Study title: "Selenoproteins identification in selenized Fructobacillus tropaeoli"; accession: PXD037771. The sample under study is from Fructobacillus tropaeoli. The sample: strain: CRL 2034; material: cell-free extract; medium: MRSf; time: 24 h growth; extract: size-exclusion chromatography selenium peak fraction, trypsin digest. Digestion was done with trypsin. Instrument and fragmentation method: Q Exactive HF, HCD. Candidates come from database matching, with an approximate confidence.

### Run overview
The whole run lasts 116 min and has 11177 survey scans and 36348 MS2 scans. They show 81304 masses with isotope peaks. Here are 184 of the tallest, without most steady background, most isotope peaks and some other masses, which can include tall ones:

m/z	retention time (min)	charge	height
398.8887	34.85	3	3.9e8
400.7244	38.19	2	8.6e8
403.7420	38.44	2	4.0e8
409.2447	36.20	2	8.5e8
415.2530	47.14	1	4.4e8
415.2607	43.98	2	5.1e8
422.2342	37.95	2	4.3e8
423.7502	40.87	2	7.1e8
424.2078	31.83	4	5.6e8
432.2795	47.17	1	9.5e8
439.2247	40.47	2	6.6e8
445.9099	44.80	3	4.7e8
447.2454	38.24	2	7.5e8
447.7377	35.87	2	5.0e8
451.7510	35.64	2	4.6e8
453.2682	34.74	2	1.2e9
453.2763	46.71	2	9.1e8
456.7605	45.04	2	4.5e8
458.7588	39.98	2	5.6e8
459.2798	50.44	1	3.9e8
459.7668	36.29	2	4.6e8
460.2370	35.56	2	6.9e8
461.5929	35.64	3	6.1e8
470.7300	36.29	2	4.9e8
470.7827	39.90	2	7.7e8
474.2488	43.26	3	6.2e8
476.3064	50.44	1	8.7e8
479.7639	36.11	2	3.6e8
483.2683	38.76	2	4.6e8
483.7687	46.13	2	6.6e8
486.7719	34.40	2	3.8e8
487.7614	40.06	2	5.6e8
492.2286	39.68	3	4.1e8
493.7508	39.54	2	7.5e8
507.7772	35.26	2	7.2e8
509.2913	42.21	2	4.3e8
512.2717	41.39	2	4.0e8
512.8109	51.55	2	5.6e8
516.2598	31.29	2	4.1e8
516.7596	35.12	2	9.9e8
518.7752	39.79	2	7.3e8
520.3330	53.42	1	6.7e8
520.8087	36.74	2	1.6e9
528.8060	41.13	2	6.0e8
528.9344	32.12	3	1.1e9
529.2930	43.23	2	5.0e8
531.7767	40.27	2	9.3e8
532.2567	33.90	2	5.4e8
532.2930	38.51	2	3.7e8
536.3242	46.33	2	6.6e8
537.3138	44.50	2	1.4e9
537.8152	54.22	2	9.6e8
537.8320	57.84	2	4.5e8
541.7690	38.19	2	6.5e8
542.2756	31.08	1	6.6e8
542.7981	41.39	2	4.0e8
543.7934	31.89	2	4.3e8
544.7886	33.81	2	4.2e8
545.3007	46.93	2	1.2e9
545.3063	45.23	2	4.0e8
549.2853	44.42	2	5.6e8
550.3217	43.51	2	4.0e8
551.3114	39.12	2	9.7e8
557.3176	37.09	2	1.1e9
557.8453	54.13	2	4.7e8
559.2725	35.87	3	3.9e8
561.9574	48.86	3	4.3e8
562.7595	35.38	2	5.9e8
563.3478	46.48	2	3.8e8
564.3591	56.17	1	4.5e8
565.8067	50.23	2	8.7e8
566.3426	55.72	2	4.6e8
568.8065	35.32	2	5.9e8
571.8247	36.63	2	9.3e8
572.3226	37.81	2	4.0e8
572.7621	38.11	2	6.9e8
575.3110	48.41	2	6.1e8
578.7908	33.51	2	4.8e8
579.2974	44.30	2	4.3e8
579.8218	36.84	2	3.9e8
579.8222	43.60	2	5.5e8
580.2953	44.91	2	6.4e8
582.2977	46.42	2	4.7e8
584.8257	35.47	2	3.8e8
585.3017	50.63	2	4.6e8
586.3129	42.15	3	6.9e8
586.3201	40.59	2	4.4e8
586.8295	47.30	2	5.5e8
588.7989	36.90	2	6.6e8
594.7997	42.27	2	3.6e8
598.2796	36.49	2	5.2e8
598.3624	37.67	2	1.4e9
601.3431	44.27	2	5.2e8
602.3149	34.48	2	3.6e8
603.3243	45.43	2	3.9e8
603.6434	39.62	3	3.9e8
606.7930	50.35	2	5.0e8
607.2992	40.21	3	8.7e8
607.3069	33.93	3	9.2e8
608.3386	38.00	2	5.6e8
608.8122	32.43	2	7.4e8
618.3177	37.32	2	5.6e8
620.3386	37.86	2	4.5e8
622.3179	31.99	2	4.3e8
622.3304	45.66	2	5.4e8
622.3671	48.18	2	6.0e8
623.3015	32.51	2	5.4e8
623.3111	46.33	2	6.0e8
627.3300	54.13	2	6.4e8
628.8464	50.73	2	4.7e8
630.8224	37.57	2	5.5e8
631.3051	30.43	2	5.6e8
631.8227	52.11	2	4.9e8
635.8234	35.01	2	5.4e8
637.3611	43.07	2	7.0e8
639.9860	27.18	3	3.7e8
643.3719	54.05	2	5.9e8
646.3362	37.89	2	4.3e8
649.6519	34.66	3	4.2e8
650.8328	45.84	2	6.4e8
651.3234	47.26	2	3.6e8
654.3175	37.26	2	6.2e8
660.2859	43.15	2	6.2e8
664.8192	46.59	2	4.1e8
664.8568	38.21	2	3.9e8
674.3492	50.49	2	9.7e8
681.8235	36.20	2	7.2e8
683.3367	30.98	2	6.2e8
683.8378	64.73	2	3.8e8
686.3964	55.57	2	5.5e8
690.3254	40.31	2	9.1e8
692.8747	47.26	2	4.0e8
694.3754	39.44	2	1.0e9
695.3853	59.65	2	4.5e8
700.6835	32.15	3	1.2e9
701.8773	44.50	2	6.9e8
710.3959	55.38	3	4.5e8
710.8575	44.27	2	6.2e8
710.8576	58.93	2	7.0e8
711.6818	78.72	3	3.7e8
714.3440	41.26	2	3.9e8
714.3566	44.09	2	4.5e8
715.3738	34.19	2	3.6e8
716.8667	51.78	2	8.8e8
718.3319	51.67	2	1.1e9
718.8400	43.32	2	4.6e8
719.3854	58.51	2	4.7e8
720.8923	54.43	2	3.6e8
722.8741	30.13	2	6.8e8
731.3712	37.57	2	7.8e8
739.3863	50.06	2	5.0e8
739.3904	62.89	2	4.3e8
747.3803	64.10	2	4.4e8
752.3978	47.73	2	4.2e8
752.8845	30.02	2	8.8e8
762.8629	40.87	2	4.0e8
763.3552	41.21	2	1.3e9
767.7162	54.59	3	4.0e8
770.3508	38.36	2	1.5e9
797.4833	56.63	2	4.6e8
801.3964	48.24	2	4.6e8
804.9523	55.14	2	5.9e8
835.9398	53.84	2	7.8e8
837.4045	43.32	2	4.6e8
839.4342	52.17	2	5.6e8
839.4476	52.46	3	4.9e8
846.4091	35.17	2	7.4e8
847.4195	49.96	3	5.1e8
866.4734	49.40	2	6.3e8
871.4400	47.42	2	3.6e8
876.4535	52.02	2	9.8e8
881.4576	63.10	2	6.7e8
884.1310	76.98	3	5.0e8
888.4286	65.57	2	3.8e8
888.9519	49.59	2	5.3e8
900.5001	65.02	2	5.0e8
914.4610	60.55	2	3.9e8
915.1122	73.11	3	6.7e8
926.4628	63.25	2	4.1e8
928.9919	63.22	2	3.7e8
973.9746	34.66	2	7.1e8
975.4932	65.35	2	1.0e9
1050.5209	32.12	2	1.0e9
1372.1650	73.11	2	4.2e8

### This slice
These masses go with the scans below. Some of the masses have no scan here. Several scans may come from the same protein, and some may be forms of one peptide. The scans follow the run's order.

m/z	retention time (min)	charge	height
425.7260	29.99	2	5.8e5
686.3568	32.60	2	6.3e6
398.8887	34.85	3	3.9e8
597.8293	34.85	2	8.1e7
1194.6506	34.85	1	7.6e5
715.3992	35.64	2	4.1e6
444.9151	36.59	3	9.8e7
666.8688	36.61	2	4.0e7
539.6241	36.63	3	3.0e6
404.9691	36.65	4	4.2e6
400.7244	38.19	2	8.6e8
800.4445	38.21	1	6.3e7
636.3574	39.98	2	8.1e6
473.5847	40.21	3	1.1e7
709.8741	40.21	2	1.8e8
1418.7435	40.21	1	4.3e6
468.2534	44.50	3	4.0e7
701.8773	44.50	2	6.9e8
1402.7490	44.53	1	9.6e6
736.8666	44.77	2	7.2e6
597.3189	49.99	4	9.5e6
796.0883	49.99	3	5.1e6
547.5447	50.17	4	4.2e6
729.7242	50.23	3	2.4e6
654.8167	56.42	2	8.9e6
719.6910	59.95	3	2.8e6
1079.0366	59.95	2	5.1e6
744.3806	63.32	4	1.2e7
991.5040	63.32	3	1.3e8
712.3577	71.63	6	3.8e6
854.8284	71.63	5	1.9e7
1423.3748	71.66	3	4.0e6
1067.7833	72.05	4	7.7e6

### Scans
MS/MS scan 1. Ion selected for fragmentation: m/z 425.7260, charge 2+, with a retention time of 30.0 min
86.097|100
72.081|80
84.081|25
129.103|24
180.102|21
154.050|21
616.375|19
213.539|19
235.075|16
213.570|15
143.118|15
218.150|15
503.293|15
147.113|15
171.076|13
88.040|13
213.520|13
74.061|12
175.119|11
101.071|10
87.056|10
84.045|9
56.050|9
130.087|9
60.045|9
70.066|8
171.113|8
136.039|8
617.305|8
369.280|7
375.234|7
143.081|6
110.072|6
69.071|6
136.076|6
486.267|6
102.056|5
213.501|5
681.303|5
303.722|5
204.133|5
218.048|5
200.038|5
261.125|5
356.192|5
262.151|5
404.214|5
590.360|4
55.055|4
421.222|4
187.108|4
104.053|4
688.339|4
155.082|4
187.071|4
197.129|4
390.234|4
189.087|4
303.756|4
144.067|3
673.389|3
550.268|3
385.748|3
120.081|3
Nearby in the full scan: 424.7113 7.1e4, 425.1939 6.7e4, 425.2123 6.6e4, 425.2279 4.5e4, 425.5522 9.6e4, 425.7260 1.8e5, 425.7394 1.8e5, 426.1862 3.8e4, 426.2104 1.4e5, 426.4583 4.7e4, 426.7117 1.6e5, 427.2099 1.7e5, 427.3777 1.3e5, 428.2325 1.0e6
Putative peptide: SM(+15.99)IQLSR (high, 85%)
Source protein: D-lactate dehydrogenase (FTRO_0060350, A0A3F3HFV6)
Fragment ions: 60.05: a1, 84.05: Imm-Q-NH3, 86.10: Imm-L/I, 101.07: Imm-Q, 104.05: Imm-M, 171.08: b2-CH4SO, 175.12: y1, 235.08: b2, 262.15: y2, 375.23: y3, 486.27: y4-NH3, 503.29: y4, 616.38: y5

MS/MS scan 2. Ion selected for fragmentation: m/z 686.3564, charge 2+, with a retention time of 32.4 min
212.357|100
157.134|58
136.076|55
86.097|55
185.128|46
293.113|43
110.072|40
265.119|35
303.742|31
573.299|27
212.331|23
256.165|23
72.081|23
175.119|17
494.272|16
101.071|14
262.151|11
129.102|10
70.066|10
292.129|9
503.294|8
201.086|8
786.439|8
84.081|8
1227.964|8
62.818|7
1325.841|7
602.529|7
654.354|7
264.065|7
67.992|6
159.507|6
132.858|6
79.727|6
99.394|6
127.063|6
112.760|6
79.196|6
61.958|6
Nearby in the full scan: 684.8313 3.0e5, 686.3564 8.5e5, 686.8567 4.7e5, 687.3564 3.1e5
Compared with scan 1, this peptide measures about 521.26 Da heavier. Shared peaks include scan 1's y1, y2 and y4.
Putative peptide: AIAEHSM(+15.99)IQLSR (moderate, 65%)
Source protein: D-lactate dehydrogenase (FTRO_0060350, A0A3F3HFV6), if the peptide is right
Fragment ions: 86.10: Imm-L/I, 101.07: Imm-Q, 110.07: Imm-H, 157.13: a2, 175.12: y1, 185.13: b2, 256.17: b3, 262.15: y2, 503.29: y4, 654.35: parent-CH4SO++

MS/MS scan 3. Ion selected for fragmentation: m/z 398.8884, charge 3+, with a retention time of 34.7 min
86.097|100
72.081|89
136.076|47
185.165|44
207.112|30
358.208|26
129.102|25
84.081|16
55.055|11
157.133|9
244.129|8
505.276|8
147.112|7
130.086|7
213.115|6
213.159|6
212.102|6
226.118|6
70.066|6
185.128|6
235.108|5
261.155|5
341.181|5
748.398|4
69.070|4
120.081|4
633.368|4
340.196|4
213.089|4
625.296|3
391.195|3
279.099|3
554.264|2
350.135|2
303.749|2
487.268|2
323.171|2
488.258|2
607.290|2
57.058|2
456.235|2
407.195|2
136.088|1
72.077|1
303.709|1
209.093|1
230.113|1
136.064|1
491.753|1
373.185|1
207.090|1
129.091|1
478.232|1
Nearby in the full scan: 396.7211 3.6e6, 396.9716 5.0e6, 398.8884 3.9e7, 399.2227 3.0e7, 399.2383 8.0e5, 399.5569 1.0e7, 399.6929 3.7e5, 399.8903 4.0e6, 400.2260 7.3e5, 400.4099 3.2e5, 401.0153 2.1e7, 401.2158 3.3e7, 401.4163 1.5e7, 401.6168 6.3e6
Putative peptide: VIAYDKFPNK (very high, 99%)
Source protein: D-lactate dehydrogenase (FTRO_0060350, A0A3F3HFV6)
Fragment ions: 70.07: Imm-P, 72.08: Imm-V, 84.08: Imm-K-NH3, 86.10: Imm-L/I, 120.08: Imm-F, 129.10: y1-H2O, 130.09: y1-NH3, 136.08: Imm-Y, 147.11: y1, 157.13: int IA-CO, 185.13: int IA, 185.17: a2, 207.11: int AY-CO, 212.10: int PN, 213.16: b2, 235.11: int AY, 244.13: y2-NH3, 261.16: y2, 279.10: int YD, 340.20: y3-H2O, 341.18: y3-NH3, 350.14: int AYD, 358.21: y3, 391.20: int DKF, 407.20: int YDK, 456.24: y7++, 478.23: int AYDK, 487.27: y4-H2O, 491.75: y8++, 505.28: y4, 554.26: int YDKF, 633.37: y5, 748.40: y6

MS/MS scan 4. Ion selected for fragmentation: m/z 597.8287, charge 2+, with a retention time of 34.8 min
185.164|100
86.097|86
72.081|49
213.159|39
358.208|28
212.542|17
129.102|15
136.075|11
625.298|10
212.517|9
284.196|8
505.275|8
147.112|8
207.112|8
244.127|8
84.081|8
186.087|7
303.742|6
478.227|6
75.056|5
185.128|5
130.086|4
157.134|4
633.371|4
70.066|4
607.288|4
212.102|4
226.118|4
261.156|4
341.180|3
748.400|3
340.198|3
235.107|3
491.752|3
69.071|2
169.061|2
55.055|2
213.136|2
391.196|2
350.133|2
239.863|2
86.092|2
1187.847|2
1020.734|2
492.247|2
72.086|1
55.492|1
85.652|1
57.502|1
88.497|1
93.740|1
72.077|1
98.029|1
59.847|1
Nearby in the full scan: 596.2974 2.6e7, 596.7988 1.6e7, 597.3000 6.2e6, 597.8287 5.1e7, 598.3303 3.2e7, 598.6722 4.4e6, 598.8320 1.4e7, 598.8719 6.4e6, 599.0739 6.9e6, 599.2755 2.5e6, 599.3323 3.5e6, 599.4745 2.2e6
Same neutral mass as scan 3, in a different charge state and at about the same time. Shared peaks include that scan's b2, y1, y2, y3, y4, y5, y6 and y8++.
Putative peptide: VIAYDKFPNK (very high, 99%)
Source protein: D-lactate dehydrogenase (FTRO_0060350, A0A3F3HFV6)
Fragment ions: 70.07: Imm-P, 72.08: Imm-V, 84.08: Imm-K-NH3, 86.10: Imm-L/I, 129.10: y1-H2O, 130.09: y1-NH3, 136.08: Imm-Y, 147.11: y1, 157.13: int IA-CO, 185.13: int IA, 185.16: a2, 207.11: int AY-CO, 212.10: int PN, 213.16: b2, 235.11: int AY, 244.13: y2-NH3, 261.16: y2, 284.20: b3, 340.20: y3-H2O, 341.18: y3-NH3, 350.13: int AYD, 358.21: y3, 391.20: int DKF, 478.23: int AYDK, 491.75: y8++, 505.28: y4, 633.37: y5, 748.40: y6

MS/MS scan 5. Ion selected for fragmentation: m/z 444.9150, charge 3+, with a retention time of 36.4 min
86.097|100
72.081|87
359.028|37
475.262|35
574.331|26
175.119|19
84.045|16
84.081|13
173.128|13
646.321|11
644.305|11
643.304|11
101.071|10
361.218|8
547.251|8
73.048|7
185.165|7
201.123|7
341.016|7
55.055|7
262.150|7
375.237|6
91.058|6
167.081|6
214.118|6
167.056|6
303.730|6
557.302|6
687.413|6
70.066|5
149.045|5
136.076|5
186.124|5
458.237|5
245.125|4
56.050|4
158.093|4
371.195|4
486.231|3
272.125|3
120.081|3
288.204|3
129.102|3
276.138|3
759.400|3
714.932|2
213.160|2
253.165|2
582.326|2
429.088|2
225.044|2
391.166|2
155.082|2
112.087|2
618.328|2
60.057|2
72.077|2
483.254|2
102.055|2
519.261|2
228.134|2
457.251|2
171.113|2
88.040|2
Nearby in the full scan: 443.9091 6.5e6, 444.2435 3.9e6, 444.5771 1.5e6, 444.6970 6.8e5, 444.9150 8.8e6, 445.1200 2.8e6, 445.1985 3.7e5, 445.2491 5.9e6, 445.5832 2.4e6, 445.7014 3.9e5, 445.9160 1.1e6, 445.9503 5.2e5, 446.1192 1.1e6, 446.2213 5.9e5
Putative peptide: M(+15.99)KDGVVLVNVSR (very high, 99%)
Source protein: D-lactate dehydrogenase (FTRO_0060350, A0A3F3HFV6)
Fragment ions: 72.08: Imm-V, 84.08: Imm-K-NH3, 86.10: Imm-L/I, 88.04: Imm-D, 112.09: Imm-R-NH3, 158.09: y1-NH3, 175.12: y1, 185.17: int VL-CO, 186.12: int VN-CO, 213.16: int VL, 214.12: int VN, 245.13: y2-NH3, 262.15: y2, 272.13: int DGV, 276.14: b2, 361.22: y3, 371.20: b7-H2O++, 391.17: b3, 457.25: y4-H2O, 458.24: y4-NH3, 475.26: y4, 483.25: b5-CH4SO, 519.26: a5, 547.25: b5, 557.30: y5-NH3, 574.33: y5, 582.33: b6-CH4SO, 618.33: a6, 646.32: b6, 687.41: y6, 759.40: b7

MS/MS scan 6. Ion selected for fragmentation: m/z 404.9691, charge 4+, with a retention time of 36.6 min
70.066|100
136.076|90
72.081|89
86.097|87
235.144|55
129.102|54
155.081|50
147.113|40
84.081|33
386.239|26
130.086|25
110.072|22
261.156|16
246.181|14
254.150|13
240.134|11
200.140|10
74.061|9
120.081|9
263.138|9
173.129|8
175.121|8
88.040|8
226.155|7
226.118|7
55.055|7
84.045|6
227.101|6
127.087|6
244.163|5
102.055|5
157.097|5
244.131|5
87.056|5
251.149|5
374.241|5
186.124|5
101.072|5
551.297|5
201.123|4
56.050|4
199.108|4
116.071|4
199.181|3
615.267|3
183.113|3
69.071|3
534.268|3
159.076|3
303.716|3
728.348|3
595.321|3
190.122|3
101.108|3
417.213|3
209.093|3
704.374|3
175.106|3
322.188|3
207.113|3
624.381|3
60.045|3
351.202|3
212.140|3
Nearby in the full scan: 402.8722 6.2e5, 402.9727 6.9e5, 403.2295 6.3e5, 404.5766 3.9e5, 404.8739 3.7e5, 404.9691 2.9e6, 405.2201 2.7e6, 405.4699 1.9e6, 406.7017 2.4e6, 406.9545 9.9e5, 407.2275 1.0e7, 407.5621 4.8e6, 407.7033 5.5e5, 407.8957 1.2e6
Putative peptide: YVPGVPENHHLINK (very high, 99%)
Source protein: D-lactate dehydrogenase (FTRO_0060350, A0A3F3HFV6)
Fragment ions: 70.07: Imm-P, 72.08: Imm-V, 74.06: y1++, 84.05: Imm-E-H2O, 84.08: Imm-K-NH3, 86.10: Imm-L/I, 87.06: Imm-N, 101.11: Imm-K, 102.06: Imm-E, 110.07: Imm-H, 127.09: int PG-CO, 129.10: y1-H2O, 130.09: y1-NH3, 136.08: Imm-Y, 147.11: y1, 155.08: int PG, 157.10: int GV, 199.11: int PE-CO, 209.09: int PE-H2O, 227.10: int PE, 235.14: a2, 244.13: y2-NH3, 244.16: y4++, 251.15: int HL, 254.15: int VPG, 261.16: y2, 263.14: b2, 351.20: int PGVP, 374.24: y3, 417.21: b4, 551.30: y9++, 595.32: b6-H2O, 615.27: int PENHH, 624.38: y5, 728.35: int PENHHL

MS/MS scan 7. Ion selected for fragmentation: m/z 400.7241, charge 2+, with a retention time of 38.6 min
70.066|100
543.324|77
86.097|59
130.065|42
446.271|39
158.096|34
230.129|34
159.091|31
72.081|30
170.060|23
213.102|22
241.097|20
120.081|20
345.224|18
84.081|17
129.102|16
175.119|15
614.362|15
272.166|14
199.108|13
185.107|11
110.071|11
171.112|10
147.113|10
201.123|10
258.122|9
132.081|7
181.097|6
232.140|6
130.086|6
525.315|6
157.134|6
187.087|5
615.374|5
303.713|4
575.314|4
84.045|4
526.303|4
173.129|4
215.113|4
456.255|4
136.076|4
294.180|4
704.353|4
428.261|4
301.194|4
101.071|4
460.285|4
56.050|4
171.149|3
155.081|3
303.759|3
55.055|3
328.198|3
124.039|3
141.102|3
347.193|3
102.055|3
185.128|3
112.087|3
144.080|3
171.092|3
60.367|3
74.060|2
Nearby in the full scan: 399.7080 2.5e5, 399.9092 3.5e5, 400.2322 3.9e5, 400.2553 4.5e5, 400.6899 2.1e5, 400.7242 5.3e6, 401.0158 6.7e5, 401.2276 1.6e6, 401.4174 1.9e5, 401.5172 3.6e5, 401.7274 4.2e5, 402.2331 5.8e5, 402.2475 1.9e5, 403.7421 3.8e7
Putative peptide: WAPTIGR (very high, 99%)
Source protein: D-lactate dehydrogenase (FTRO_0060350, A0A3F3HFV6)
Fragment ions: 70.07: Imm-P, 74.06: Imm-T, 86.10: Imm-L/I, 112.09: Imm-R-NH3, 159.09: Imm-W, 171.11: int IG, 175.12: y1, 181.10: int PT-H2O, 199.11: int PT, 215.11: y2-NH3, 230.13: a2, 232.14: y2, 258.12: b2, 272.17: y5++, 328.20: y3-NH3, 345.22: y3, 428.26: y4-H2O, 446.27: y4, 525.32: y5-H2O, 526.30: y5-NH3, 543.32: y5, 614.36: y6

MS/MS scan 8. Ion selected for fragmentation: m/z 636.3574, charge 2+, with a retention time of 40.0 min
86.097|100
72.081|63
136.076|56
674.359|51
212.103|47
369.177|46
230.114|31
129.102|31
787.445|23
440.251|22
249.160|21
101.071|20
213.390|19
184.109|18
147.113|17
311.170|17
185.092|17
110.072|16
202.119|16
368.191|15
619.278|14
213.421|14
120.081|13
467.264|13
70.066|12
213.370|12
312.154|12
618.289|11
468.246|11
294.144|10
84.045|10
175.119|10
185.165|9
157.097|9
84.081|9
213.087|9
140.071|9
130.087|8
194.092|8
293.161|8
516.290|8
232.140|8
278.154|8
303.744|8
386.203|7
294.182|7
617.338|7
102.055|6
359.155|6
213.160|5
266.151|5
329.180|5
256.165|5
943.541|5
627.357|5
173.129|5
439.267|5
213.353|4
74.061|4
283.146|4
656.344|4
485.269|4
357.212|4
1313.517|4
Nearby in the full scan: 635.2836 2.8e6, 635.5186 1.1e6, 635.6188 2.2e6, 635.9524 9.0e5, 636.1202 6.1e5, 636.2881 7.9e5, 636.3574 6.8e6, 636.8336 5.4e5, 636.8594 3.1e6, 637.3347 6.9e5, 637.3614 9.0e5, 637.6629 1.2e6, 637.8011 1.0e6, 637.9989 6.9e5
Putative peptide: QTVGVIGTGNIGR (very high, 99%)
Source protein: D-lactate dehydrogenase (FTRO_0060350, A0A3F3HFV6)
Fragment ions: 72.08: Imm-V, 74.06: Imm-T, 84.05: Imm-Q-NH3, 86.10: Imm-L/I, 101.07: a1, 129.10: int VG-CO, 157.10: int VG, 175.12: y1, 185.17: int VI-CO, 202.12: a2, 212.10: b2-H2O, 213.09: b2-NH3, 213.16: int VI, 230.11: b2, 232.14: y2, 256.17: int VGV, 311.17: b3-H2O, 312.15: b3-NH3, 329.18: b3, 357.21: int TVGV, 368.19: b4-H2O, 369.18: b4-NH3, 386.20: b4, 467.26: b5-H2O, 468.25: b5-NH3, 485.27: b5, 516.29: y5, 617.34: y6, 627.36: parent-H2O++, 656.34: y7-H2O, 674.36: y7, 787.45: y8, 943.54: y10

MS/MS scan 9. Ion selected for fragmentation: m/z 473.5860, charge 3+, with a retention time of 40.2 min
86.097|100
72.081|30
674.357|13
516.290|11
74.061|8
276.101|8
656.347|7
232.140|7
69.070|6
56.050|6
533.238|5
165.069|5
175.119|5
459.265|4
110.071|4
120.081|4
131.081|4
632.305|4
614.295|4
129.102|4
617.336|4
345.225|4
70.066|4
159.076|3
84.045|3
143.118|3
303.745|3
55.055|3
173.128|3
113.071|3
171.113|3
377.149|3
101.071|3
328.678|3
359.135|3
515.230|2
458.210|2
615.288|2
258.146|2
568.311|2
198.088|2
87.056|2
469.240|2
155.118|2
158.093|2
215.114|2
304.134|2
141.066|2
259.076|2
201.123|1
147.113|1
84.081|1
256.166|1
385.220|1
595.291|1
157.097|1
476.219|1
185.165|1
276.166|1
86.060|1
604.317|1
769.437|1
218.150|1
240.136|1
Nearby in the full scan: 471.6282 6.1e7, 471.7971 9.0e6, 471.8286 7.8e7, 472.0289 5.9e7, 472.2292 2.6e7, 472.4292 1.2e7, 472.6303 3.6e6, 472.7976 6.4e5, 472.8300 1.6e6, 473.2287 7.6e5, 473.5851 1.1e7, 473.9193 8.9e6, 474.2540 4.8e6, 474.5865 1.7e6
Relative to scan 8, this peptide measures about 147.04 Da heavier. The peaks in common include that scan's y1, y2, y5, y6 and y7. Shifted by that mass: scan 8's b2 to 377.15 (b3 here), b3 to 476.22 (b4 here), b4 to 533.24 (b5 here), b5 to 632.31 (b6 here).
Putative peptide: M(+15.99)QTVGVIGTGNIGR (very high, 99%)
Source protein: D-lactate dehydrogenase (FTRO_0060350, A0A3F3HFV6)
Fragment ions: 72.08: Imm-V, 74.06: Imm-T, 84.05: Imm-Q-NH3, 86.10: Imm-L/I, 87.06: Imm-N, 101.07: Imm-Q, 129.10: int VG-CO, 131.08: int GT-CO, 141.07: int GT-H2O, 143.12: int IG-CO, 157.10: int VG, 158.09: y1-NH3, 159.08: int GT, 171.11: int IG, 173.13: int TV-CO, 175.12: y1, 201.12: int TV, 215.11: y2-NH3, 232.14: y2, 240.14: int TVG-H2O, 256.17: int VGV, 258.15: int TVG, 259.08: b2-NH3, 276.10: b2, 328.68: y7-H2O++, 345.23: y3, 359.14: b3-H2O, 377.15: b3, 385.22: y8-H2O++, 458.21: b4-H2O, 459.27: y4, 469.24: b5-CH4SO, 476.22: b4, 515.23: b5-H2O, 516.29: y5, 533.24: b5, 568.31: b6-CH4SO, 614.30: b6-H2O, 617.34: y6, 632.31: b6, 656.35: y7-H2O, 674.36: y7, 769.44: y8-H2O

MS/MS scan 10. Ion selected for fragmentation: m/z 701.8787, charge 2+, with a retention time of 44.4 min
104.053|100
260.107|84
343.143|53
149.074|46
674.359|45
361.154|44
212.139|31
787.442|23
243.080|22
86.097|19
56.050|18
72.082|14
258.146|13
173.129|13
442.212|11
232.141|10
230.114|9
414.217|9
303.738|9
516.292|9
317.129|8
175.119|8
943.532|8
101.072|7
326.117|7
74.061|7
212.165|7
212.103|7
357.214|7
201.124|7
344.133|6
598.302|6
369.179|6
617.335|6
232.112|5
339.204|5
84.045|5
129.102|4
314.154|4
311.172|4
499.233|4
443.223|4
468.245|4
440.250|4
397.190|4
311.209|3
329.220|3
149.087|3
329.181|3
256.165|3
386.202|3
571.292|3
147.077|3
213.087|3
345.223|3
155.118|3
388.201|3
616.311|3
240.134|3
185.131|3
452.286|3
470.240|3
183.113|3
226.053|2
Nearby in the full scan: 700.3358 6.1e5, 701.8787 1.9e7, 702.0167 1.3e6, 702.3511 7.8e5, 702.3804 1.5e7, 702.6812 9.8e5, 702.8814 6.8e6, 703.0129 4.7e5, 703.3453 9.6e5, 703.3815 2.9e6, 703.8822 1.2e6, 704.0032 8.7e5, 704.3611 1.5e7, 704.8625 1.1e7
Compared with scan 9, the neutral mass is about 15.99 Da lighter. Shared peaks include that scan's y1, y2, y3, y5, y6 and y7. Moved by the same mass: that scan's b2 to 260.11, b3 to 361.15, b6 to 616.31.
Putative peptide: MQTVGVIGTGNIGR (very high, 99%)
Source protein: D-lactate dehydrogenase (FTRO_0060350, A0A3F3HFV6)
Fragment ions: 72.08: Imm-V, 74.06: Imm-T, 84.05: Imm-Q-NH3, 86.10: Imm-L/I, 101.07: Imm-Q, 104.05: Imm-M, 173.13: int TV-CO, 175.12: y1, 183.11: int TV-H2O, 201.12: int TV, 212.10: int QT-H2O, 230.11: int QT, 232.11: a2, 232.14: y2, 240.13: int TVG-H2O, 243.08: b2-NH3, 256.17: int VGV, 258.15: int TVG, 260.11: b2, 311.17: int QTV-H2O, 329.18: int QTV, 343.14: b3-H2O, 345.22: y3, 357.21: int TVGV, 361.15: b3, 386.20: int QTVG, 442.21: b4-H2O, 499.23: b5-H2O, 516.29: y5, 598.30: b6-H2O, 616.31: b6, 617.34: y6, 674.36: y7, 787.44: y8, 943.53: y10

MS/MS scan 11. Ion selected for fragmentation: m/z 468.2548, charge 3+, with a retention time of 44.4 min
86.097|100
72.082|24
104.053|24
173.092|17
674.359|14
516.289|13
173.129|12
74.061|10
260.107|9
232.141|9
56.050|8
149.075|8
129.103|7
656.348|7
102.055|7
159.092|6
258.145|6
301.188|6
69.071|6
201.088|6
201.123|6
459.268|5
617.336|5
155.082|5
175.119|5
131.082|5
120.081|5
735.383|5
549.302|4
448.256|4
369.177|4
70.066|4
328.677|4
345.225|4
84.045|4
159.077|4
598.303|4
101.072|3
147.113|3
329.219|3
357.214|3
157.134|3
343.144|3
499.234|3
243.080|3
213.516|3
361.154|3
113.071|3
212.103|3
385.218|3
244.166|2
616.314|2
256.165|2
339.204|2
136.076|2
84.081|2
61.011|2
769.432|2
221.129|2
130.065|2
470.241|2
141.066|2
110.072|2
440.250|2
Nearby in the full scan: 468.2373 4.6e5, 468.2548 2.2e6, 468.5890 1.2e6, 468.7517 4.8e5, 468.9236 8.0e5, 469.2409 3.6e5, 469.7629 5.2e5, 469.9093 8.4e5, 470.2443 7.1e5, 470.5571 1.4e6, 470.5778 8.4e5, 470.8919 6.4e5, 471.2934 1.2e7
The same neutral mass as scan 10, in a different charge state and at about the same time. The peaks in common include that scan's b3, b6, y1, y2, y3, y5, y6 and y7.
Putative peptide: MQTVGVIGTGNIGR (very high, 99%)
Source protein: D-lactate dehydrogenase (FTRO_0060350, A0A3F3HFV6)
Fragment ions: 72.08: Imm-V, 74.06: Imm-T, 84.05: Imm-Q-NH3, 86.10: Imm-L/I, 101.07: Imm-Q, 104.05: Imm-M, 131.08: int GT-CO, 141.07: int GT-H2O, 159.08: int GT, 173.13: int TV-CO, 175.12: y1, 201.12: int TV, 232.14: y2, 243.08: b2-NH3, 256.17: int VGV, 258.15: int TVG, 260.11: b2, 328.68: y7-H2O++, 343.14: b3-H2O, 345.23: y3, 357.21: int TVGV, 361.15: b3, 385.22: y8-H2O++, 459.27: y4, 499.23: b5-H2O, 516.29: y5, 598.30: b6-H2O, 616.31: b6, 617.34: y6, 656.35: y7-H2O, 674.36: y7, 769.43: y8-H2O

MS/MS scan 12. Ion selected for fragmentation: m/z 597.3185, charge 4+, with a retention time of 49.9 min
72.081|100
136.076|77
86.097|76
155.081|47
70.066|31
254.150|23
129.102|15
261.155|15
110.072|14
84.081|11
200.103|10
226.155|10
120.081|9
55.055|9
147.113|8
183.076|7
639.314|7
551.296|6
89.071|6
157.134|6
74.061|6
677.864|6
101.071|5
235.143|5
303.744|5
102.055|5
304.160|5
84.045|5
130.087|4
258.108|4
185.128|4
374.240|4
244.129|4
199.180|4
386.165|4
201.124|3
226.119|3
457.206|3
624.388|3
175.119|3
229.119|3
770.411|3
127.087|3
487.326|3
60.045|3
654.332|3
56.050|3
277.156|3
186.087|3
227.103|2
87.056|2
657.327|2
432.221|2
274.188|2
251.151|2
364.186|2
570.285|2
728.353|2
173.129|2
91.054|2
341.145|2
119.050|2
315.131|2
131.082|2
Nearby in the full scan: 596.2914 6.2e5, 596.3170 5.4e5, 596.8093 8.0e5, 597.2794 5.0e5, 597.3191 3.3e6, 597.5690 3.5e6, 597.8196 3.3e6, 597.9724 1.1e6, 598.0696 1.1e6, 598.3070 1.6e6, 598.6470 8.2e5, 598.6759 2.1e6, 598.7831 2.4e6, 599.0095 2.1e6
Against scan 6, the neutral mass is about 769.40 Da heavier. Recurring here: scan 6's y1, y1++, y2, y3, y5 and y9++.
Putative peptide: AQADAISLYVPGVPENHHLINK (very high, 99%)
Source protein: D-lactate dehydrogenase (FTRO_0060350, A0A3F3HFV6)
Fragment ions: 60.05: Imm-S, 70.07: Imm-P, 72.08: Imm-V, 74.06: y1++, 84.05: Imm-E-H2O, 84.08: Imm-K-NH3, 86.10: Imm-L/I, 87.06: Imm-N, 101.07: Imm-Q, 102.06: Imm-E, 110.07: Imm-H, 127.09: int PG-CO, 129.10: y1-H2O, 130.09: y1-NH3, 131.08: y2++, 136.08: Imm-Y, 147.11: y1, 155.08: int PG, 157.13: int AI-CO, 173.13: int IS-CO, 183.08: b2-NH3, 185.13: int AI, 200.10: b2, 201.12: int IS, 227.10: int PE, 244.13: y2-NH3, 251.15: int HL, 254.15: int VPG, 258.11: int ADA, 261.16: y2, 277.16: int LY, 315.13: int QAD, 341.15: int PEN, 364.19: int SLY, 374.24: y3, 386.17: b4, 457.21: b5, 487.33: y4, 551.30: y9++, 570.29: b6, 624.39: y5, 639.31: b7-H2O, 657.33: b7, 677.86: y12++, 728.35: int PENHHL, 770.41: b8

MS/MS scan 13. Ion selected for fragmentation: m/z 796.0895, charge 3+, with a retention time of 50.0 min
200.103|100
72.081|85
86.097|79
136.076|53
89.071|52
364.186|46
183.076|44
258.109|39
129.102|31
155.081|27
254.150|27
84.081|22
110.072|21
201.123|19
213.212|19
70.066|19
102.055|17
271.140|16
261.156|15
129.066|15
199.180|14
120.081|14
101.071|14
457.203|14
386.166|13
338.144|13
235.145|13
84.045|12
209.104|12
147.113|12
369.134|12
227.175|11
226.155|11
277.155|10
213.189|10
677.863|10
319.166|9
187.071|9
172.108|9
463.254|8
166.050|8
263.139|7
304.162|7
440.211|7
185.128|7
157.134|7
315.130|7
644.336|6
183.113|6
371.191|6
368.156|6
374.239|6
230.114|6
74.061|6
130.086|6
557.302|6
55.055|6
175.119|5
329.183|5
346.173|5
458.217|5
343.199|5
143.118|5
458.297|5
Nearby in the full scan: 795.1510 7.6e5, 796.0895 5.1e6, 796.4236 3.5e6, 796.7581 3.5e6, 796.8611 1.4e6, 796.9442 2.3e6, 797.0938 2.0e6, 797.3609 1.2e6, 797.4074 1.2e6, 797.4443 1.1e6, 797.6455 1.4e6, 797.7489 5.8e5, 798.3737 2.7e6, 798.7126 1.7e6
Same neutral mass as scan 12, in a different charge state and at about the same time. Shared peaks include that scan's b2, b4, b5, y1, y1++, y2, y3 and y12++.
Putative peptide: AQADAISLYVPGVPENHHLINK (moderate, 80%)
Source protein: D-lactate dehydrogenase (FTRO_0060350, A0A3F3HFV6), if the peptide is right
Fragment ions: 70.07: Imm-P, 72.08: Imm-V, 74.06: y1++, 84.05: Imm-E-H2O, 84.08: Imm-K-NH3, 86.10: Imm-L/I, 101.07: Imm-Q, 102.06: Imm-E, 110.07: Imm-H, 129.10: y1-H2O, 130.09: y1-NH3, 136.08: Imm-Y, 147.11: y1, 155.08: int PG, 157.13: int AI-CO, 172.11: a2, 183.08: b2-NH3, 183.11: int IS-H2O, 185.13: int AI, 187.07: int AD, 199.18: int LI-CO, 200.10: b2, 201.12: int IS, 227.18: int LI, 235.15: int YV-CO, 254.15: int VPG, 258.11: int ADA, 261.16: y2, 263.14: int YV, 271.14: b3, 277.16: int LY, 315.13: int QAD, 346.17: int SLY-H2O, 364.19: int SLY, 368.16: b4-H2O, 371.19: int ADAI, 374.24: y3, 386.17: b4, 440.21: int VPEN, 457.20: b5, 463.25: int SLYV, 677.86: y12++

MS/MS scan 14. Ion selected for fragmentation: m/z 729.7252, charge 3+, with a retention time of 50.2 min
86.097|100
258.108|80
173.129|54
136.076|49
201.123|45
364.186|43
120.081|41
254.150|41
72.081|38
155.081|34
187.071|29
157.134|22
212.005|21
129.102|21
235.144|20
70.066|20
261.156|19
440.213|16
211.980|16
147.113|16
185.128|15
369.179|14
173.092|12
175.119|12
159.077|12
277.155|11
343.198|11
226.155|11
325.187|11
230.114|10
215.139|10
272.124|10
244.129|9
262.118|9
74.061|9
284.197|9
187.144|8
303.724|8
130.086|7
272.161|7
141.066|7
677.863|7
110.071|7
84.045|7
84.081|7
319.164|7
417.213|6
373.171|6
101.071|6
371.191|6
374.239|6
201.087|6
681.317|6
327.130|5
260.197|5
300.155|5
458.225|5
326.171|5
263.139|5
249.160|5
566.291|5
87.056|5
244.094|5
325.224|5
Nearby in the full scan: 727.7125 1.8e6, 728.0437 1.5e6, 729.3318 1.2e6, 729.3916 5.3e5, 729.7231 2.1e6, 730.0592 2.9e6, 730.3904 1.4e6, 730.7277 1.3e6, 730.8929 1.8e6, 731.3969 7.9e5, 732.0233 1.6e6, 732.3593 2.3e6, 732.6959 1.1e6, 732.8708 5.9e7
Relative to scan 12, this peptide measures about 199.09 Da lighter. The peaks in common include scan 12's y1, y1++, y2, y3 and y12++. Moved by the same mass: that scan's b4 to 187.07 (b2 here), b5 to 258.11 (b3 here), b6 to 371.19 (b4 here), b7 to 458.23 (b5 here).
Putative peptide: ADAISLYVPGVPENHHLINK (moderate, 80%)
Source protein: D-lactate dehydrogenase (FTRO_0060350, A0A3F3HFV6), if the peptide is right
Fragment ions: 70.07: Imm-P, 72.08: Imm-V, 74.06: y1++, 84.05: Imm-E-H2O, 84.08: Imm-K-NH3, 86.10: Imm-L/I, 87.06: Imm-N, 110.07: Imm-H, 129.10: y1-H2O, 130.09: y1-NH3, 136.08: Imm-Y, 147.11: y1, 155.08: int PG, 157.13: int AI-CO, 159.08: a2, 173.13: int IS-CO, 185.13: int AI, 187.07: b2, 201.12: int IS, 230.11: a3, 235.14: int YV-CO, 244.09: int EN, 244.13: y2-NH3, 249.16: int LY-CO, 254.15: int VPG, 258.11: b3, 261.16: y2, 263.14: int YV, 272.16: int AIS, 277.16: int LY, 300.16: int DAI, 326.17: int VPE, 343.20: a4, 364.19: int SLY, 371.19: b4, 374.24: y3, 417.21: int YVPG, 440.21: b5-H2O, 458.23: b5, 677.86: y12++

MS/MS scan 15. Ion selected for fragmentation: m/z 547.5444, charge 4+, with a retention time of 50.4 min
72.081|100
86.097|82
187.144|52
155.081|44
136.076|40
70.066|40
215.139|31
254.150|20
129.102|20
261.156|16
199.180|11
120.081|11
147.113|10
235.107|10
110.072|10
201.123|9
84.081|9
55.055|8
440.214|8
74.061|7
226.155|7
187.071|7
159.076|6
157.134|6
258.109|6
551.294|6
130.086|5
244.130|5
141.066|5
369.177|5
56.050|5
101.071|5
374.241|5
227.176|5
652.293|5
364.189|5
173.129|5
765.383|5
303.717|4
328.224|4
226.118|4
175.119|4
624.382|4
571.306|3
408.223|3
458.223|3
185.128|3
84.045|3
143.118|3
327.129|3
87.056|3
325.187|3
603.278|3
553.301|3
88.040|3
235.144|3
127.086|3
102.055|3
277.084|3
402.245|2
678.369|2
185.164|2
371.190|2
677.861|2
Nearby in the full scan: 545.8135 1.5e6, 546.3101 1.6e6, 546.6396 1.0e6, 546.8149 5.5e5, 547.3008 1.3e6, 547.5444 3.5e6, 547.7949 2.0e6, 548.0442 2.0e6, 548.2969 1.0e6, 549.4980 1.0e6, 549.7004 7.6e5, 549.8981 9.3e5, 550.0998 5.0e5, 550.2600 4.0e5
Compared with scan 12, the neutral mass is about 199.10 Da lighter. Recurring here: scan 12's y1, y1++, y2, y3, y5, y9++ and y12++. Moved by the same mass: that scan's b4 to 187.07 (b2 here), b5 to 258.11 (b3 here), b6 to 371.19 (b4 here), b7 to 458.22 (b5 here), b8 to 571.31 (b6 here).
Putative peptide: ADAISLYVPGVPENHHLINK (very high, 99%)
Source protein: D-lactate dehydrogenase (FTRO_0060350, A0A3F3HFV6)
Fragment ions: 70.07: Imm-P, 72.08: Imm-V, 74.06: y1++, 84.05: Imm-E-H2O, 84.08: Imm-K-NH3, 86.10: Imm-L/I, 87.06: Imm-N, 88.04: Imm-D, 102.06: Imm-E, 110.07: Imm-H, 127.09: int PG-CO, 129.10: y1-H2O, 130.09: y1-NH3, 136.08: Imm-Y, 147.11: y1, 155.08: int PG, 157.13: int AI-CO, 159.08: a2, 173.13: int IS-CO, 185.13: int AI, 187.07: b2, 199.18: int LI-CO, 201.12: int IS, 227.18: int LI, 244.13: y2-NH3, 254.15: int VPG, 258.11: b3, 261.16: y2, 364.19: int SLY, 371.19: b4, 374.24: y3, 440.21: b5-H2O, 458.22: b5, 551.29: y9++, 553.30: b6-H2O, 571.31: b6, 624.38: y5, 677.86: y12++

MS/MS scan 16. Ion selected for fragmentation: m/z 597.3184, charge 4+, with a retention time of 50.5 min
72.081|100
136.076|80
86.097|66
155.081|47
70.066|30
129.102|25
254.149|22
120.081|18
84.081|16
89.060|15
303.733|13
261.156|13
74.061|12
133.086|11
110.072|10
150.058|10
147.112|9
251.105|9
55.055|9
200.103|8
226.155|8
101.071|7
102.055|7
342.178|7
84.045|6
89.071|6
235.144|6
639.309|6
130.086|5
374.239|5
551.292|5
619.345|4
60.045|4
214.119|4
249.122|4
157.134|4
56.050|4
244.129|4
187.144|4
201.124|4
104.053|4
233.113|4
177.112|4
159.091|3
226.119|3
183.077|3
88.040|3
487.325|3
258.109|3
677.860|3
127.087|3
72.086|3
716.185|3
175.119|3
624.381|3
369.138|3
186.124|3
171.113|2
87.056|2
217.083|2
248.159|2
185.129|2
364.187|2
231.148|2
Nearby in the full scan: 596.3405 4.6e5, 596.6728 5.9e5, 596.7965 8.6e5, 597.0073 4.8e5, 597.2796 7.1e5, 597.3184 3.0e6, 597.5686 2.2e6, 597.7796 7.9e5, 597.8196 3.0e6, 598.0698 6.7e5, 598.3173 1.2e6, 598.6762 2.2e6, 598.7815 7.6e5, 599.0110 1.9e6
The same precursor as scan 12. Shared peaks include scan 12's y1, y1++, y2, y3, y4, y5, y9++ and y12++.
Putative peptide: AQADAISLYVPGVPENHHLINK (high, 90%)
Source protein: D-lactate dehydrogenase (FTRO_0060350, A0A3F3HFV6)
Fragment ions: 60.05: Imm-S, 70.07: Imm-P, 72.08: Imm-V, 74.06: y1++, 84.05: Imm-E-H2O, 84.08: Imm-K-NH3, 86.10: Imm-L/I, 87.06: Imm-N, 88.04: Imm-D, 101.07: Imm-Q, 102.06: Imm-E, 110.07: Imm-H, 127.09: int PG-CO, 129.10: y1-H2O, 130.09: y1-NH3, 136.08: Imm-Y, 147.11: y1, 155.08: int PG, 157.13: int AI-CO, 183.08: b2-NH3, 185.13: int AI, 200.10: b2, 201.12: int IS, 244.13: y2-NH3, 254.15: int VPG, 258.11: int ADA, 261.16: y2, 364.19: int SLY, 369.14: b4-NH3, 374.24: y3, 487.33: y4, 551.29: y9++, 624.38: y5, 639.31: b7-H2O, 677.86: y12++

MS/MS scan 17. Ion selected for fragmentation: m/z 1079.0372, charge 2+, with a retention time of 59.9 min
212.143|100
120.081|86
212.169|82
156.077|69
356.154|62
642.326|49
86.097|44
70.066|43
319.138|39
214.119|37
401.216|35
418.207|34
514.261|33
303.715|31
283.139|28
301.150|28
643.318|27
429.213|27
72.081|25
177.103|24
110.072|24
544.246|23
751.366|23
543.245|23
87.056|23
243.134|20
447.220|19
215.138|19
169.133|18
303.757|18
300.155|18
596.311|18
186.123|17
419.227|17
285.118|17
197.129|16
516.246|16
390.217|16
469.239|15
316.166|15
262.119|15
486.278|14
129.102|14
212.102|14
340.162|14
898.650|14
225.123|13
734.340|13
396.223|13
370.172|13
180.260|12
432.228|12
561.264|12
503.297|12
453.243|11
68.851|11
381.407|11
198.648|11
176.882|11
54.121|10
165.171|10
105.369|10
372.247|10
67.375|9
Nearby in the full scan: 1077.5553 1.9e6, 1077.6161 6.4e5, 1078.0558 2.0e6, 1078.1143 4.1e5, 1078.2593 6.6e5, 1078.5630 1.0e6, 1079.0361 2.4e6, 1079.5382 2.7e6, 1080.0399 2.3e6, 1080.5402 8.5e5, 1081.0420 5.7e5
Putative peptide: ELGFNVSNVPVYSPNAIAEH (high, 90%)
Source protein: D-lactate dehydrogenase (FTRO_0060350, A0A3F3HFV6)
Fragment ions: 70.07: Imm-P, 72.08: Imm-V, 86.10: Imm-L/I, 87.06: Imm-N, 110.07: Imm-H, 120.08: Imm-F, 156.08: y1, 169.13: int VP-CO, 186.12: int NV-CO, 197.13: int VP, 212.10: int PN, 214.12: int NV, 215.14: a2, 225.12: b2-H2O, 243.13: b2, 262.12: int FN, 283.14: int PNA, 285.12: y2, 300.16: b3, 301.15: int NVS, 319.14: int GFN, 356.15: y3, 370.17: int SPNA, 396.22: int PNAI, 418.21: int GFNV, 419.23: a4, 429.21: b4-H2O, 447.22: b4, 469.24: y4, 544.25: b5-NH3, 561.26: b5, 642.33: b6-H2O, 643.32: b6-NH3, 734.34: y7-NH3, 751.37: y7

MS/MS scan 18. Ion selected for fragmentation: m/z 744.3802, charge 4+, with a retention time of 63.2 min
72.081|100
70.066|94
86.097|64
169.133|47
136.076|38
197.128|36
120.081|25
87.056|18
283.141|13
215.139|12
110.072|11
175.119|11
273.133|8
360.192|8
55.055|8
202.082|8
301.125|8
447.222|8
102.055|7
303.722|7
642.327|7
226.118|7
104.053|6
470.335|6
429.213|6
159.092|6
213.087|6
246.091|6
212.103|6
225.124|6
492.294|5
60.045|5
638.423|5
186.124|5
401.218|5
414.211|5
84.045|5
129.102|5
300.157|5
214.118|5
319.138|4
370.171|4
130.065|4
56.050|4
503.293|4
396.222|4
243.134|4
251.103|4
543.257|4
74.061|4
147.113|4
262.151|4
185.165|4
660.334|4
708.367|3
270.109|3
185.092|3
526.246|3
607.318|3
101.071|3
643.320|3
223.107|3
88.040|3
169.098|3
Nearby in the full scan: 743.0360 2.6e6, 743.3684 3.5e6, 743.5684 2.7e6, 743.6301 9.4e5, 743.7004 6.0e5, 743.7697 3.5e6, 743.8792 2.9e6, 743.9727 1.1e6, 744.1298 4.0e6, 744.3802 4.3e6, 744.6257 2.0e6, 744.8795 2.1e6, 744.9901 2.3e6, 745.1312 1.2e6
Putative peptide: ELGFNVSNVPVYSPNAIAEHSMIQLSR isolated at M+2 (low, 60%)
Source protein: D-lactate dehydrogenase (FTRO_0060350, A0A3F3HFV6), if the peptide is right
Fragment ions: 60.05: Imm-S, 70.07: Imm-P, 72.08: Imm-V, 84.05: Imm-E-H2O, 86.10: Imm-L/I, 87.06: Imm-N, 101.07: Imm-Q, 102.06: a1, 104.05: Imm-M, 110.07: Imm-H, 120.08: Imm-F, 136.08: Imm-Y, 169.13: int VP-CO, 175.12: y1, 185.09: int SP, 186.12: int NV-CO, 197.13: int VP, 202.08: int SN, 212.10: int PN, 214.12: int NV, 215.14: a2, 223.11: int YS-CO, 225.12: b2-H2O, 243.13: b2, 251.10: int YS, 262.15: y2, 283.14: int PNA, 300.16: b3, 319.14: int GFN, 360.19: int PVY, 370.17: int SPNA, 396.22: int PNAI, 429.21: b4-H2O, 447.22: b4, 503.29: y4, 543.26: b5-H2O, 642.33: b6-H2O, 660.33: b6

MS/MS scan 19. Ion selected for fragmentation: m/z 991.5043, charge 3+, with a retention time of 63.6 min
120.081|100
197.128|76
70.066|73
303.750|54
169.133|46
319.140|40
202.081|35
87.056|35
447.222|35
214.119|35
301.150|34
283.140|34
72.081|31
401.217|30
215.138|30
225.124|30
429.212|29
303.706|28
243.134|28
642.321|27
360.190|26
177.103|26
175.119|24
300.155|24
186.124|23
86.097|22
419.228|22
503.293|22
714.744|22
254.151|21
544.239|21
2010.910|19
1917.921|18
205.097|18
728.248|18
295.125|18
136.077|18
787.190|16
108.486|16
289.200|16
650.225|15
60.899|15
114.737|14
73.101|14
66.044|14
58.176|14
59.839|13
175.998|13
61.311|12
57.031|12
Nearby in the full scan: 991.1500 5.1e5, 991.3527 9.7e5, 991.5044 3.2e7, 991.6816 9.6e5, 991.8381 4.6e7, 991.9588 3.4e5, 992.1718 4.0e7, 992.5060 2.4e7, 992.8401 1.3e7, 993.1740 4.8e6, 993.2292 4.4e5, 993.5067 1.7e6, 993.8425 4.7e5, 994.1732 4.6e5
Relative to scan 17, this peptide measures about 815.43 Da heavier. The peaks in common include that scan's b2, b3 and b4.
Putative peptide: ELGFNVSNVPVYSPNAIAEHSMIQLSR (low, 60%)
Source protein: D-lactate dehydrogenase (FTRO_0060350, A0A3F3HFV6), if the peptide is right
Fragment ions: 70.07: Imm-P, 72.08: Imm-V, 86.10: Imm-L/I, 87.06: Imm-N, 120.08: Imm-F, 136.08: Imm-Y, 175.12: y1, 215.14: a2, 225.12: b2-H2O, 243.13: b2, 283.14: int PNA, 300.16: b3, 301.15: int NVS, 319.14: int GFN, 360.19: int PVY, 419.23: a4, 429.21: b4-H2O, 447.22: b4, 503.29: y4, 544.24: b5-NH3, 642.32: b6-H2O

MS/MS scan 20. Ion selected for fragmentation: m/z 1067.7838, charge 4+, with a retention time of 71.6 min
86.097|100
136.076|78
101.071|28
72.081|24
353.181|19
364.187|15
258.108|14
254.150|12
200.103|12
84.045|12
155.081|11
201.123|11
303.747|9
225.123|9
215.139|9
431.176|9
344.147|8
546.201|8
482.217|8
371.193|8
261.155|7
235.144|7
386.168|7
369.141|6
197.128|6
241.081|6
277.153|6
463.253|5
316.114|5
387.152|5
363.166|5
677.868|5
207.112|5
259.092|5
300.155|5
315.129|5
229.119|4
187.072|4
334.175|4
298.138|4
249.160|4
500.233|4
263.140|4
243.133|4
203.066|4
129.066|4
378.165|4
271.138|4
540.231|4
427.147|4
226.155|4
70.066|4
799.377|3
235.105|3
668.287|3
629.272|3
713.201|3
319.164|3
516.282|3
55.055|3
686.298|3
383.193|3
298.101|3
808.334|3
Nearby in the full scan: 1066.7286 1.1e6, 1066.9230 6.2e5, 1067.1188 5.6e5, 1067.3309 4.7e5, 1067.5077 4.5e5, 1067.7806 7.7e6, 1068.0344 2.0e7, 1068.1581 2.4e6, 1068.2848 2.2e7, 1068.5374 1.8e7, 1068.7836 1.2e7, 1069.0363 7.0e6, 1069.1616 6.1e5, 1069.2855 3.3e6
Putative peptide: ELQEEGLYVDSLDDLYAQADAISLYVPGVPENHHLINK (low, 60%)
Source protein: D-lactate dehydrogenase (FTRO_0060350, A0A3F3HFV6), if the peptide is right
Fragment ions: 70.07: Imm-P, 72.08: Imm-V, 84.05: Imm-E-H2O, 86.10: Imm-L/I, 101.07: Imm-Q, 136.08: Imm-Y, 155.08: int PG, 187.07: int EG, 197.13: int VP, 200.10: int AQ, 201.12: int SL, 203.07: int DS, 207.11: int YA-CO, 215.14: a2, 225.12: b2-H2O, 229.12: int LD, 235.11: int YA, 235.14: int YV-CO, 241.08: int EE-H2O, 243.13: b2, 249.16: int LY-CO, 254.15: int VPG, 258.11: int QE, 259.09: int EE, 261.16: y2, 263.14: int YV, 271.14: int AQA, 277.15: int LY, 298.10: int EEG-H2O, 300.16: int EGL, 315.13: int QAD, 316.11: int EEG, 334.18: int GLY, 344.15: int LDD, 353.18: b3-H2O, 363.17: int YAQ, 364.19: int SLY, 369.14: int QEE-H2O, 371.19: b3, 378.17: int YVD, 383.19: int GVPE, 386.17: int AQAD, 387.15: int QEE, 431.18: int DSLD, 463.25: int SLYV, 482.22: b4-H2O, 500.23: b4, 629.27: b5, 668.29: b6-H2O, 677.87: y12++, 686.30: b6, 799.38: b7

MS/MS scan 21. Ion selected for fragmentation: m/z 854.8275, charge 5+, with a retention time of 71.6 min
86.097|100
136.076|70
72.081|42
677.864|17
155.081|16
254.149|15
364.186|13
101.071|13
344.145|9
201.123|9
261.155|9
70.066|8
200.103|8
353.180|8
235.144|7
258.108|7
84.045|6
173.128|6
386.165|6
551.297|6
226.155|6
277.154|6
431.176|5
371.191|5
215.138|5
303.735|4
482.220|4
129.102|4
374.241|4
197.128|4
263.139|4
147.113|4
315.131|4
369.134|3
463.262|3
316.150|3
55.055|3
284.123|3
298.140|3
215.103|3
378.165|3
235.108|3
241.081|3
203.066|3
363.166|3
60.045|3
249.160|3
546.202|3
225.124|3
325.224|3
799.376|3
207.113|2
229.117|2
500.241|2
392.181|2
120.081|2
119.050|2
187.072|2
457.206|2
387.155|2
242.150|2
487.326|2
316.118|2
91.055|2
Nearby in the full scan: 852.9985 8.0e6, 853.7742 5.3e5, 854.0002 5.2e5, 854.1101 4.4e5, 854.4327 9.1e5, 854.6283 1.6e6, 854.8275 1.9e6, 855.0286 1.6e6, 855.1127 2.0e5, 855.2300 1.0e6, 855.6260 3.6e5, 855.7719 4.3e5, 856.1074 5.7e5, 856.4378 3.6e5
Putative peptide: ELQEEGLYVDSLDDLYAQADAISLYVPGVPENHHLINK isolated at M+2 (low, 60%)
Source protein: D-lactate dehydrogenase (FTRO_0060350, A0A3F3HFV6), if the peptide is right
Fragment ions: 60.05: Imm-S, 70.07: Imm-P, 72.08: Imm-V, 84.05: Imm-E-H2O, 86.10: Imm-L/I, 101.07: Imm-Q, 129.10: y1-H2O, 136.08: Imm-Y, 147.11: y1, 155.08: int PG, 173.13: int SL-CO, 187.07: int EG, 197.13: int VP, 200.10: int AQ, 201.12: int SL, 203.07: int DS, 207.11: int YA-CO, 215.10: int VD, 215.14: a2, 225.12: b2-H2O, 229.12: int LD, 235.11: int YA, 235.14: int YV-CO, 242.15: int LQ, 249.16: int LY-CO, 254.15: int VPG, 258.11: int QE, 261.16: y2, 263.14: int YV, 277.15: int LY, 298.14: int DSL-H2O, 315.13: int QAD, 316.15: int DSL, 344.15: int LDD, 353.18: b3-H2O, 363.17: int YAQ, 364.19: int SLY, 371.19: b3, 374.24: y3, 378.17: int YVD, 386.17: int AQAD, 392.18: int DLY, 431.18: int DSLD, 482.22: b4-H2O, 487.33: y4, 500.24: b4, 551.30: y9++, 677.86: y12++, 799.38: b7

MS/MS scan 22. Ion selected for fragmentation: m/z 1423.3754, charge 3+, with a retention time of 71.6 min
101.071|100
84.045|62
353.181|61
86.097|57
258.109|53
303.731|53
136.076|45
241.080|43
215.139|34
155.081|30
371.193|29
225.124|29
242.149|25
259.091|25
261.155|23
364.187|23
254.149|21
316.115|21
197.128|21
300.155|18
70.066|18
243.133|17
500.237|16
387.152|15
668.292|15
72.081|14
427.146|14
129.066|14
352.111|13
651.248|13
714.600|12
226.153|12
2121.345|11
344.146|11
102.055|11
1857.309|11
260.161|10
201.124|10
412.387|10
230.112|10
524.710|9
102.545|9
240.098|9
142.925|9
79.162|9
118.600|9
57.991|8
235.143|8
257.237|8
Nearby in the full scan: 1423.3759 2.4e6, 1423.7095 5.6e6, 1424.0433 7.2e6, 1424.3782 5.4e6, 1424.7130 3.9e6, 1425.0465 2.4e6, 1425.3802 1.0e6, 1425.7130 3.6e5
Putative peptide: ELQEEGLYVDSLDDLYAQADAISLYVPGVPENHHLINK (low, 60%)
Source protein: D-lactate dehydrogenase (FTRO_0060350, A0A3F3HFV6), if the peptide is right
Fragment ions: 70.07: Imm-P, 72.08: Imm-V, 84.05: Imm-E-H2O, 86.10: Imm-L/I, 101.07: Imm-Q, 102.06: a1, 136.08: Imm-Y, 215.14: a2, 225.12: b2-H2O, 243.13: b2, 254.15: int VPG, 258.11: int ADA, 261.16: y2, 300.16: int EGL, 316.12: int EEG, 344.15: int LDD, 353.18: b3-H2O, 364.19: int SLY, 371.19: b3, 387.15: int QEE, 500.24: b4, 668.29: b6-H2O

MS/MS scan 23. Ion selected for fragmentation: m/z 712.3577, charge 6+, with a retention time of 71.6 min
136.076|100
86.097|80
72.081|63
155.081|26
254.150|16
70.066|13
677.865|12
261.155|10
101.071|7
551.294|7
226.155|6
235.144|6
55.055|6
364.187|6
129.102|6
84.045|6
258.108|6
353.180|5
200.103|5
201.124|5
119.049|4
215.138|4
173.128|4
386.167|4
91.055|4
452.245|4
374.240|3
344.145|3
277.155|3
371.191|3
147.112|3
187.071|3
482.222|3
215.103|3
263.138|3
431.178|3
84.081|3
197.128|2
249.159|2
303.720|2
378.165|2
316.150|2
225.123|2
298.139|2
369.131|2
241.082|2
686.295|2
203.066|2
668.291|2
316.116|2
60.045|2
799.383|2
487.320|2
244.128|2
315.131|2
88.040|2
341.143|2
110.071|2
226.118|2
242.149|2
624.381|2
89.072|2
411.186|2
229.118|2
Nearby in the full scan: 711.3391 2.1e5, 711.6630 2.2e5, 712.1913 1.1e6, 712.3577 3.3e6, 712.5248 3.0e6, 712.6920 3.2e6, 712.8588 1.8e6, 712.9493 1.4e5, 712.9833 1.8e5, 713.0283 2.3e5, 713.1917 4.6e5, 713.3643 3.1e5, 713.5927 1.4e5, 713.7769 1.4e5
Putative peptide: ELQEEGLYVDSLDDLYAQADAISLYVPGVPENHHLINK isolated at M+1 (high, 90%)
Source protein: D-lactate dehydrogenase (FTRO_0060350, A0A3F3HFV6)
Fragment ions: 60.05: Imm-S, 70.07: Imm-P, 72.08: Imm-V, 84.05: Imm-E-H2O, 84.08: Imm-K-NH3, 86.10: Imm-L/I, 88.04: Imm-D, 101.07: Imm-Q, 110.07: Imm-H, 129.10: y1-H2O, 136.08: Imm-Y, 147.11: y1, 155.08: int PG, 173.13: int SL-CO, 187.07: int EG, 197.13: int VP, 200.10: int AQ, 201.12: int SL, 203.07: int DS, 215.10: int VD, 215.14: a2, 225.12: b2-H2O, 229.12: int LD, 235.14: int YV-CO, 242.15: int LQ, 244.13: y2-NH3, 249.16: int LY-CO, 254.15: int VPG, 258.11: int QE, 261.16: y2, 263.14: int YV, 277.16: int LY, 298.14: int DSL-H2O, 315.13: int QAD, 316.12: int EEG, 316.15: int DSL, 341.14: int PEN, 344.15: int LDD, 353.18: b3-H2O, 364.19: int SLY, 371.19: b3, 374.24: y3, 378.17: int YVD, 386.17: int AQAD, 431.18: int DSLD, 452.25: y12+++, 482.22: b4-H2O, 487.32: y4, 551.29: y9++, 624.38: y5, 668.29: b6-H2O, 677.87: y12++, 686.30: b6, 799.38: b7

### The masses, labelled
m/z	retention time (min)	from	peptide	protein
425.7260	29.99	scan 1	SM(+15.99)IQLSR	D-lactate dehydrogenase (A0A3F3HFV6)
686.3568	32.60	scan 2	AIAEHSM(+15.99)IQLSR (uncertain)	D-lactate dehydrogenase (A0A3F3HFV6), if the peptide is right
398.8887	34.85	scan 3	VIAYDKFPNK	D-lactate dehydrogenase (A0A3F3HFV6)
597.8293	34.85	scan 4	VIAYDKFPNK	D-lactate dehydrogenase (A0A3F3HFV6)
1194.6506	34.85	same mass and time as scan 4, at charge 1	VIAYDKFPNK	D-lactate dehydrogenase (A0A3F3HFV6)
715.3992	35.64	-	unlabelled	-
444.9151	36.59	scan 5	M(+15.99)KDGVVLVNVSR	D-lactate dehydrogenase (A0A3F3HFV6)
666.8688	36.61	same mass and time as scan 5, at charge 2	M(+15.99)KDGVVLVNVSR	D-lactate dehydrogenase (A0A3F3HFV6)
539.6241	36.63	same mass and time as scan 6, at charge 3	YVPGVPENHHLINK	D-lactate dehydrogenase (A0A3F3HFV6)
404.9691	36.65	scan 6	YVPGVPENHHLINK	D-lactate dehydrogenase (A0A3F3HFV6)
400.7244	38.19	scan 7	WAPTIGR	D-lactate dehydrogenase (A0A3F3HFV6)
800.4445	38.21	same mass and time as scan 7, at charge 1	WAPTIGR	D-lactate dehydrogenase (A0A3F3HFV6)
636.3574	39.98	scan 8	QTVGVIGTGNIGR	D-lactate dehydrogenase (A0A3F3HFV6)
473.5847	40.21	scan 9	M(+15.99)QTVGVIGTGNIGR	D-lactate dehydrogenase (A0A3F3HFV6)
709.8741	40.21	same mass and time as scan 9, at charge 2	M(+15.99)QTVGVIGTGNIGR	D-lactate dehydrogenase (A0A3F3HFV6)
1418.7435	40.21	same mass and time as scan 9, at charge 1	M(+15.99)QTVGVIGTGNIGR	D-lactate dehydrogenase (A0A3F3HFV6)
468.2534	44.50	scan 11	MQTVGVIGTGNIGR	D-lactate dehydrogenase (A0A3F3HFV6)
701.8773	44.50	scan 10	MQTVGVIGTGNIGR	D-lactate dehydrogenase (A0A3F3HFV6)
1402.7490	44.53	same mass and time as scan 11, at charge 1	MQTVGVIGTGNIGR	D-lactate dehydrogenase (A0A3F3HFV6)
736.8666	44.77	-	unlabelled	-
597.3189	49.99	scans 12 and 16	AQADAISLYVPGVPENHHLINK	D-lactate dehydrogenase (A0A3F3HFV6)
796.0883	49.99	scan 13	AQADAISLYVPGVPENHHLINK (uncertain)	D-lactate dehydrogenase (A0A3F3HFV6), if the peptide is right
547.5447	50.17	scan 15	ADAISLYVPGVPENHHLINK	D-lactate dehydrogenase (A0A3F3HFV6)
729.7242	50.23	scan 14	ADAISLYVPGVPENHHLINK (uncertain)	D-lactate dehydrogenase (A0A3F3HFV6), if the peptide is right
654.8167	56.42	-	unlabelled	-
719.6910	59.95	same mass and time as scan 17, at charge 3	ELGFNVSNVPVYSPNAIAEH	D-lactate dehydrogenase (A0A3F3HFV6)
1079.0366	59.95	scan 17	ELGFNVSNVPVYSPNAIAEH	D-lactate dehydrogenase (A0A3F3HFV6)
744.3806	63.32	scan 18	ELGFNVSNVPVYSPNAIAEHSMIQLSR isolated at M+2 (uncertain)	D-lactate dehydrogenase (A0A3F3HFV6), if the peptide is right
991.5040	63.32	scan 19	ELGFNVSNVPVYSPNAIAEHSMIQLSR (uncertain)	D-lactate dehydrogenase (A0A3F3HFV6), if the peptide is right
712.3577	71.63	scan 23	ELQEEGLYVDSLDDLYAQADAISLYVPGVPENHHLINK isolated at M+1	D-lactate dehydrogenase (A0A3F3HFV6)
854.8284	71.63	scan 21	ELQEEGLYVDSLDDLYAQADAISLYVPGVPENHHLINK isolated at M+2 (uncertain)	D-lactate dehydrogenase (A0A3F3HFV6), if the peptide is right
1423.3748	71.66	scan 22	ELQEEGLYVDSLDDLYAQADAISLYVPGVPENHHLINK (uncertain)	D-lactate dehydrogenase (A0A3F3HFV6), if the peptide is right
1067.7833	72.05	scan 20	ELQEEGLYVDSLDDLYAQADAISLYVPGVPENHHLINK (uncertain)	D-lactate dehydrogenase (A0A3F3HFV6), if the peptide is right

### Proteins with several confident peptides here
- Scans 1, 3, 4, 5, 6, 7, 8, 9, 10, 11, 12, 15, 16, 17 and 23: 11 peptides of D-lactate dehydrogenase (FTRO_0060350, A0A3F3HFV6). These scans cover residues 90-116, 135-141, 145-158, 171-218 and 224-235 of its 331 residues. Scans 2, 13, 14, 18, 19, 20, 21 and 22 may belong here too.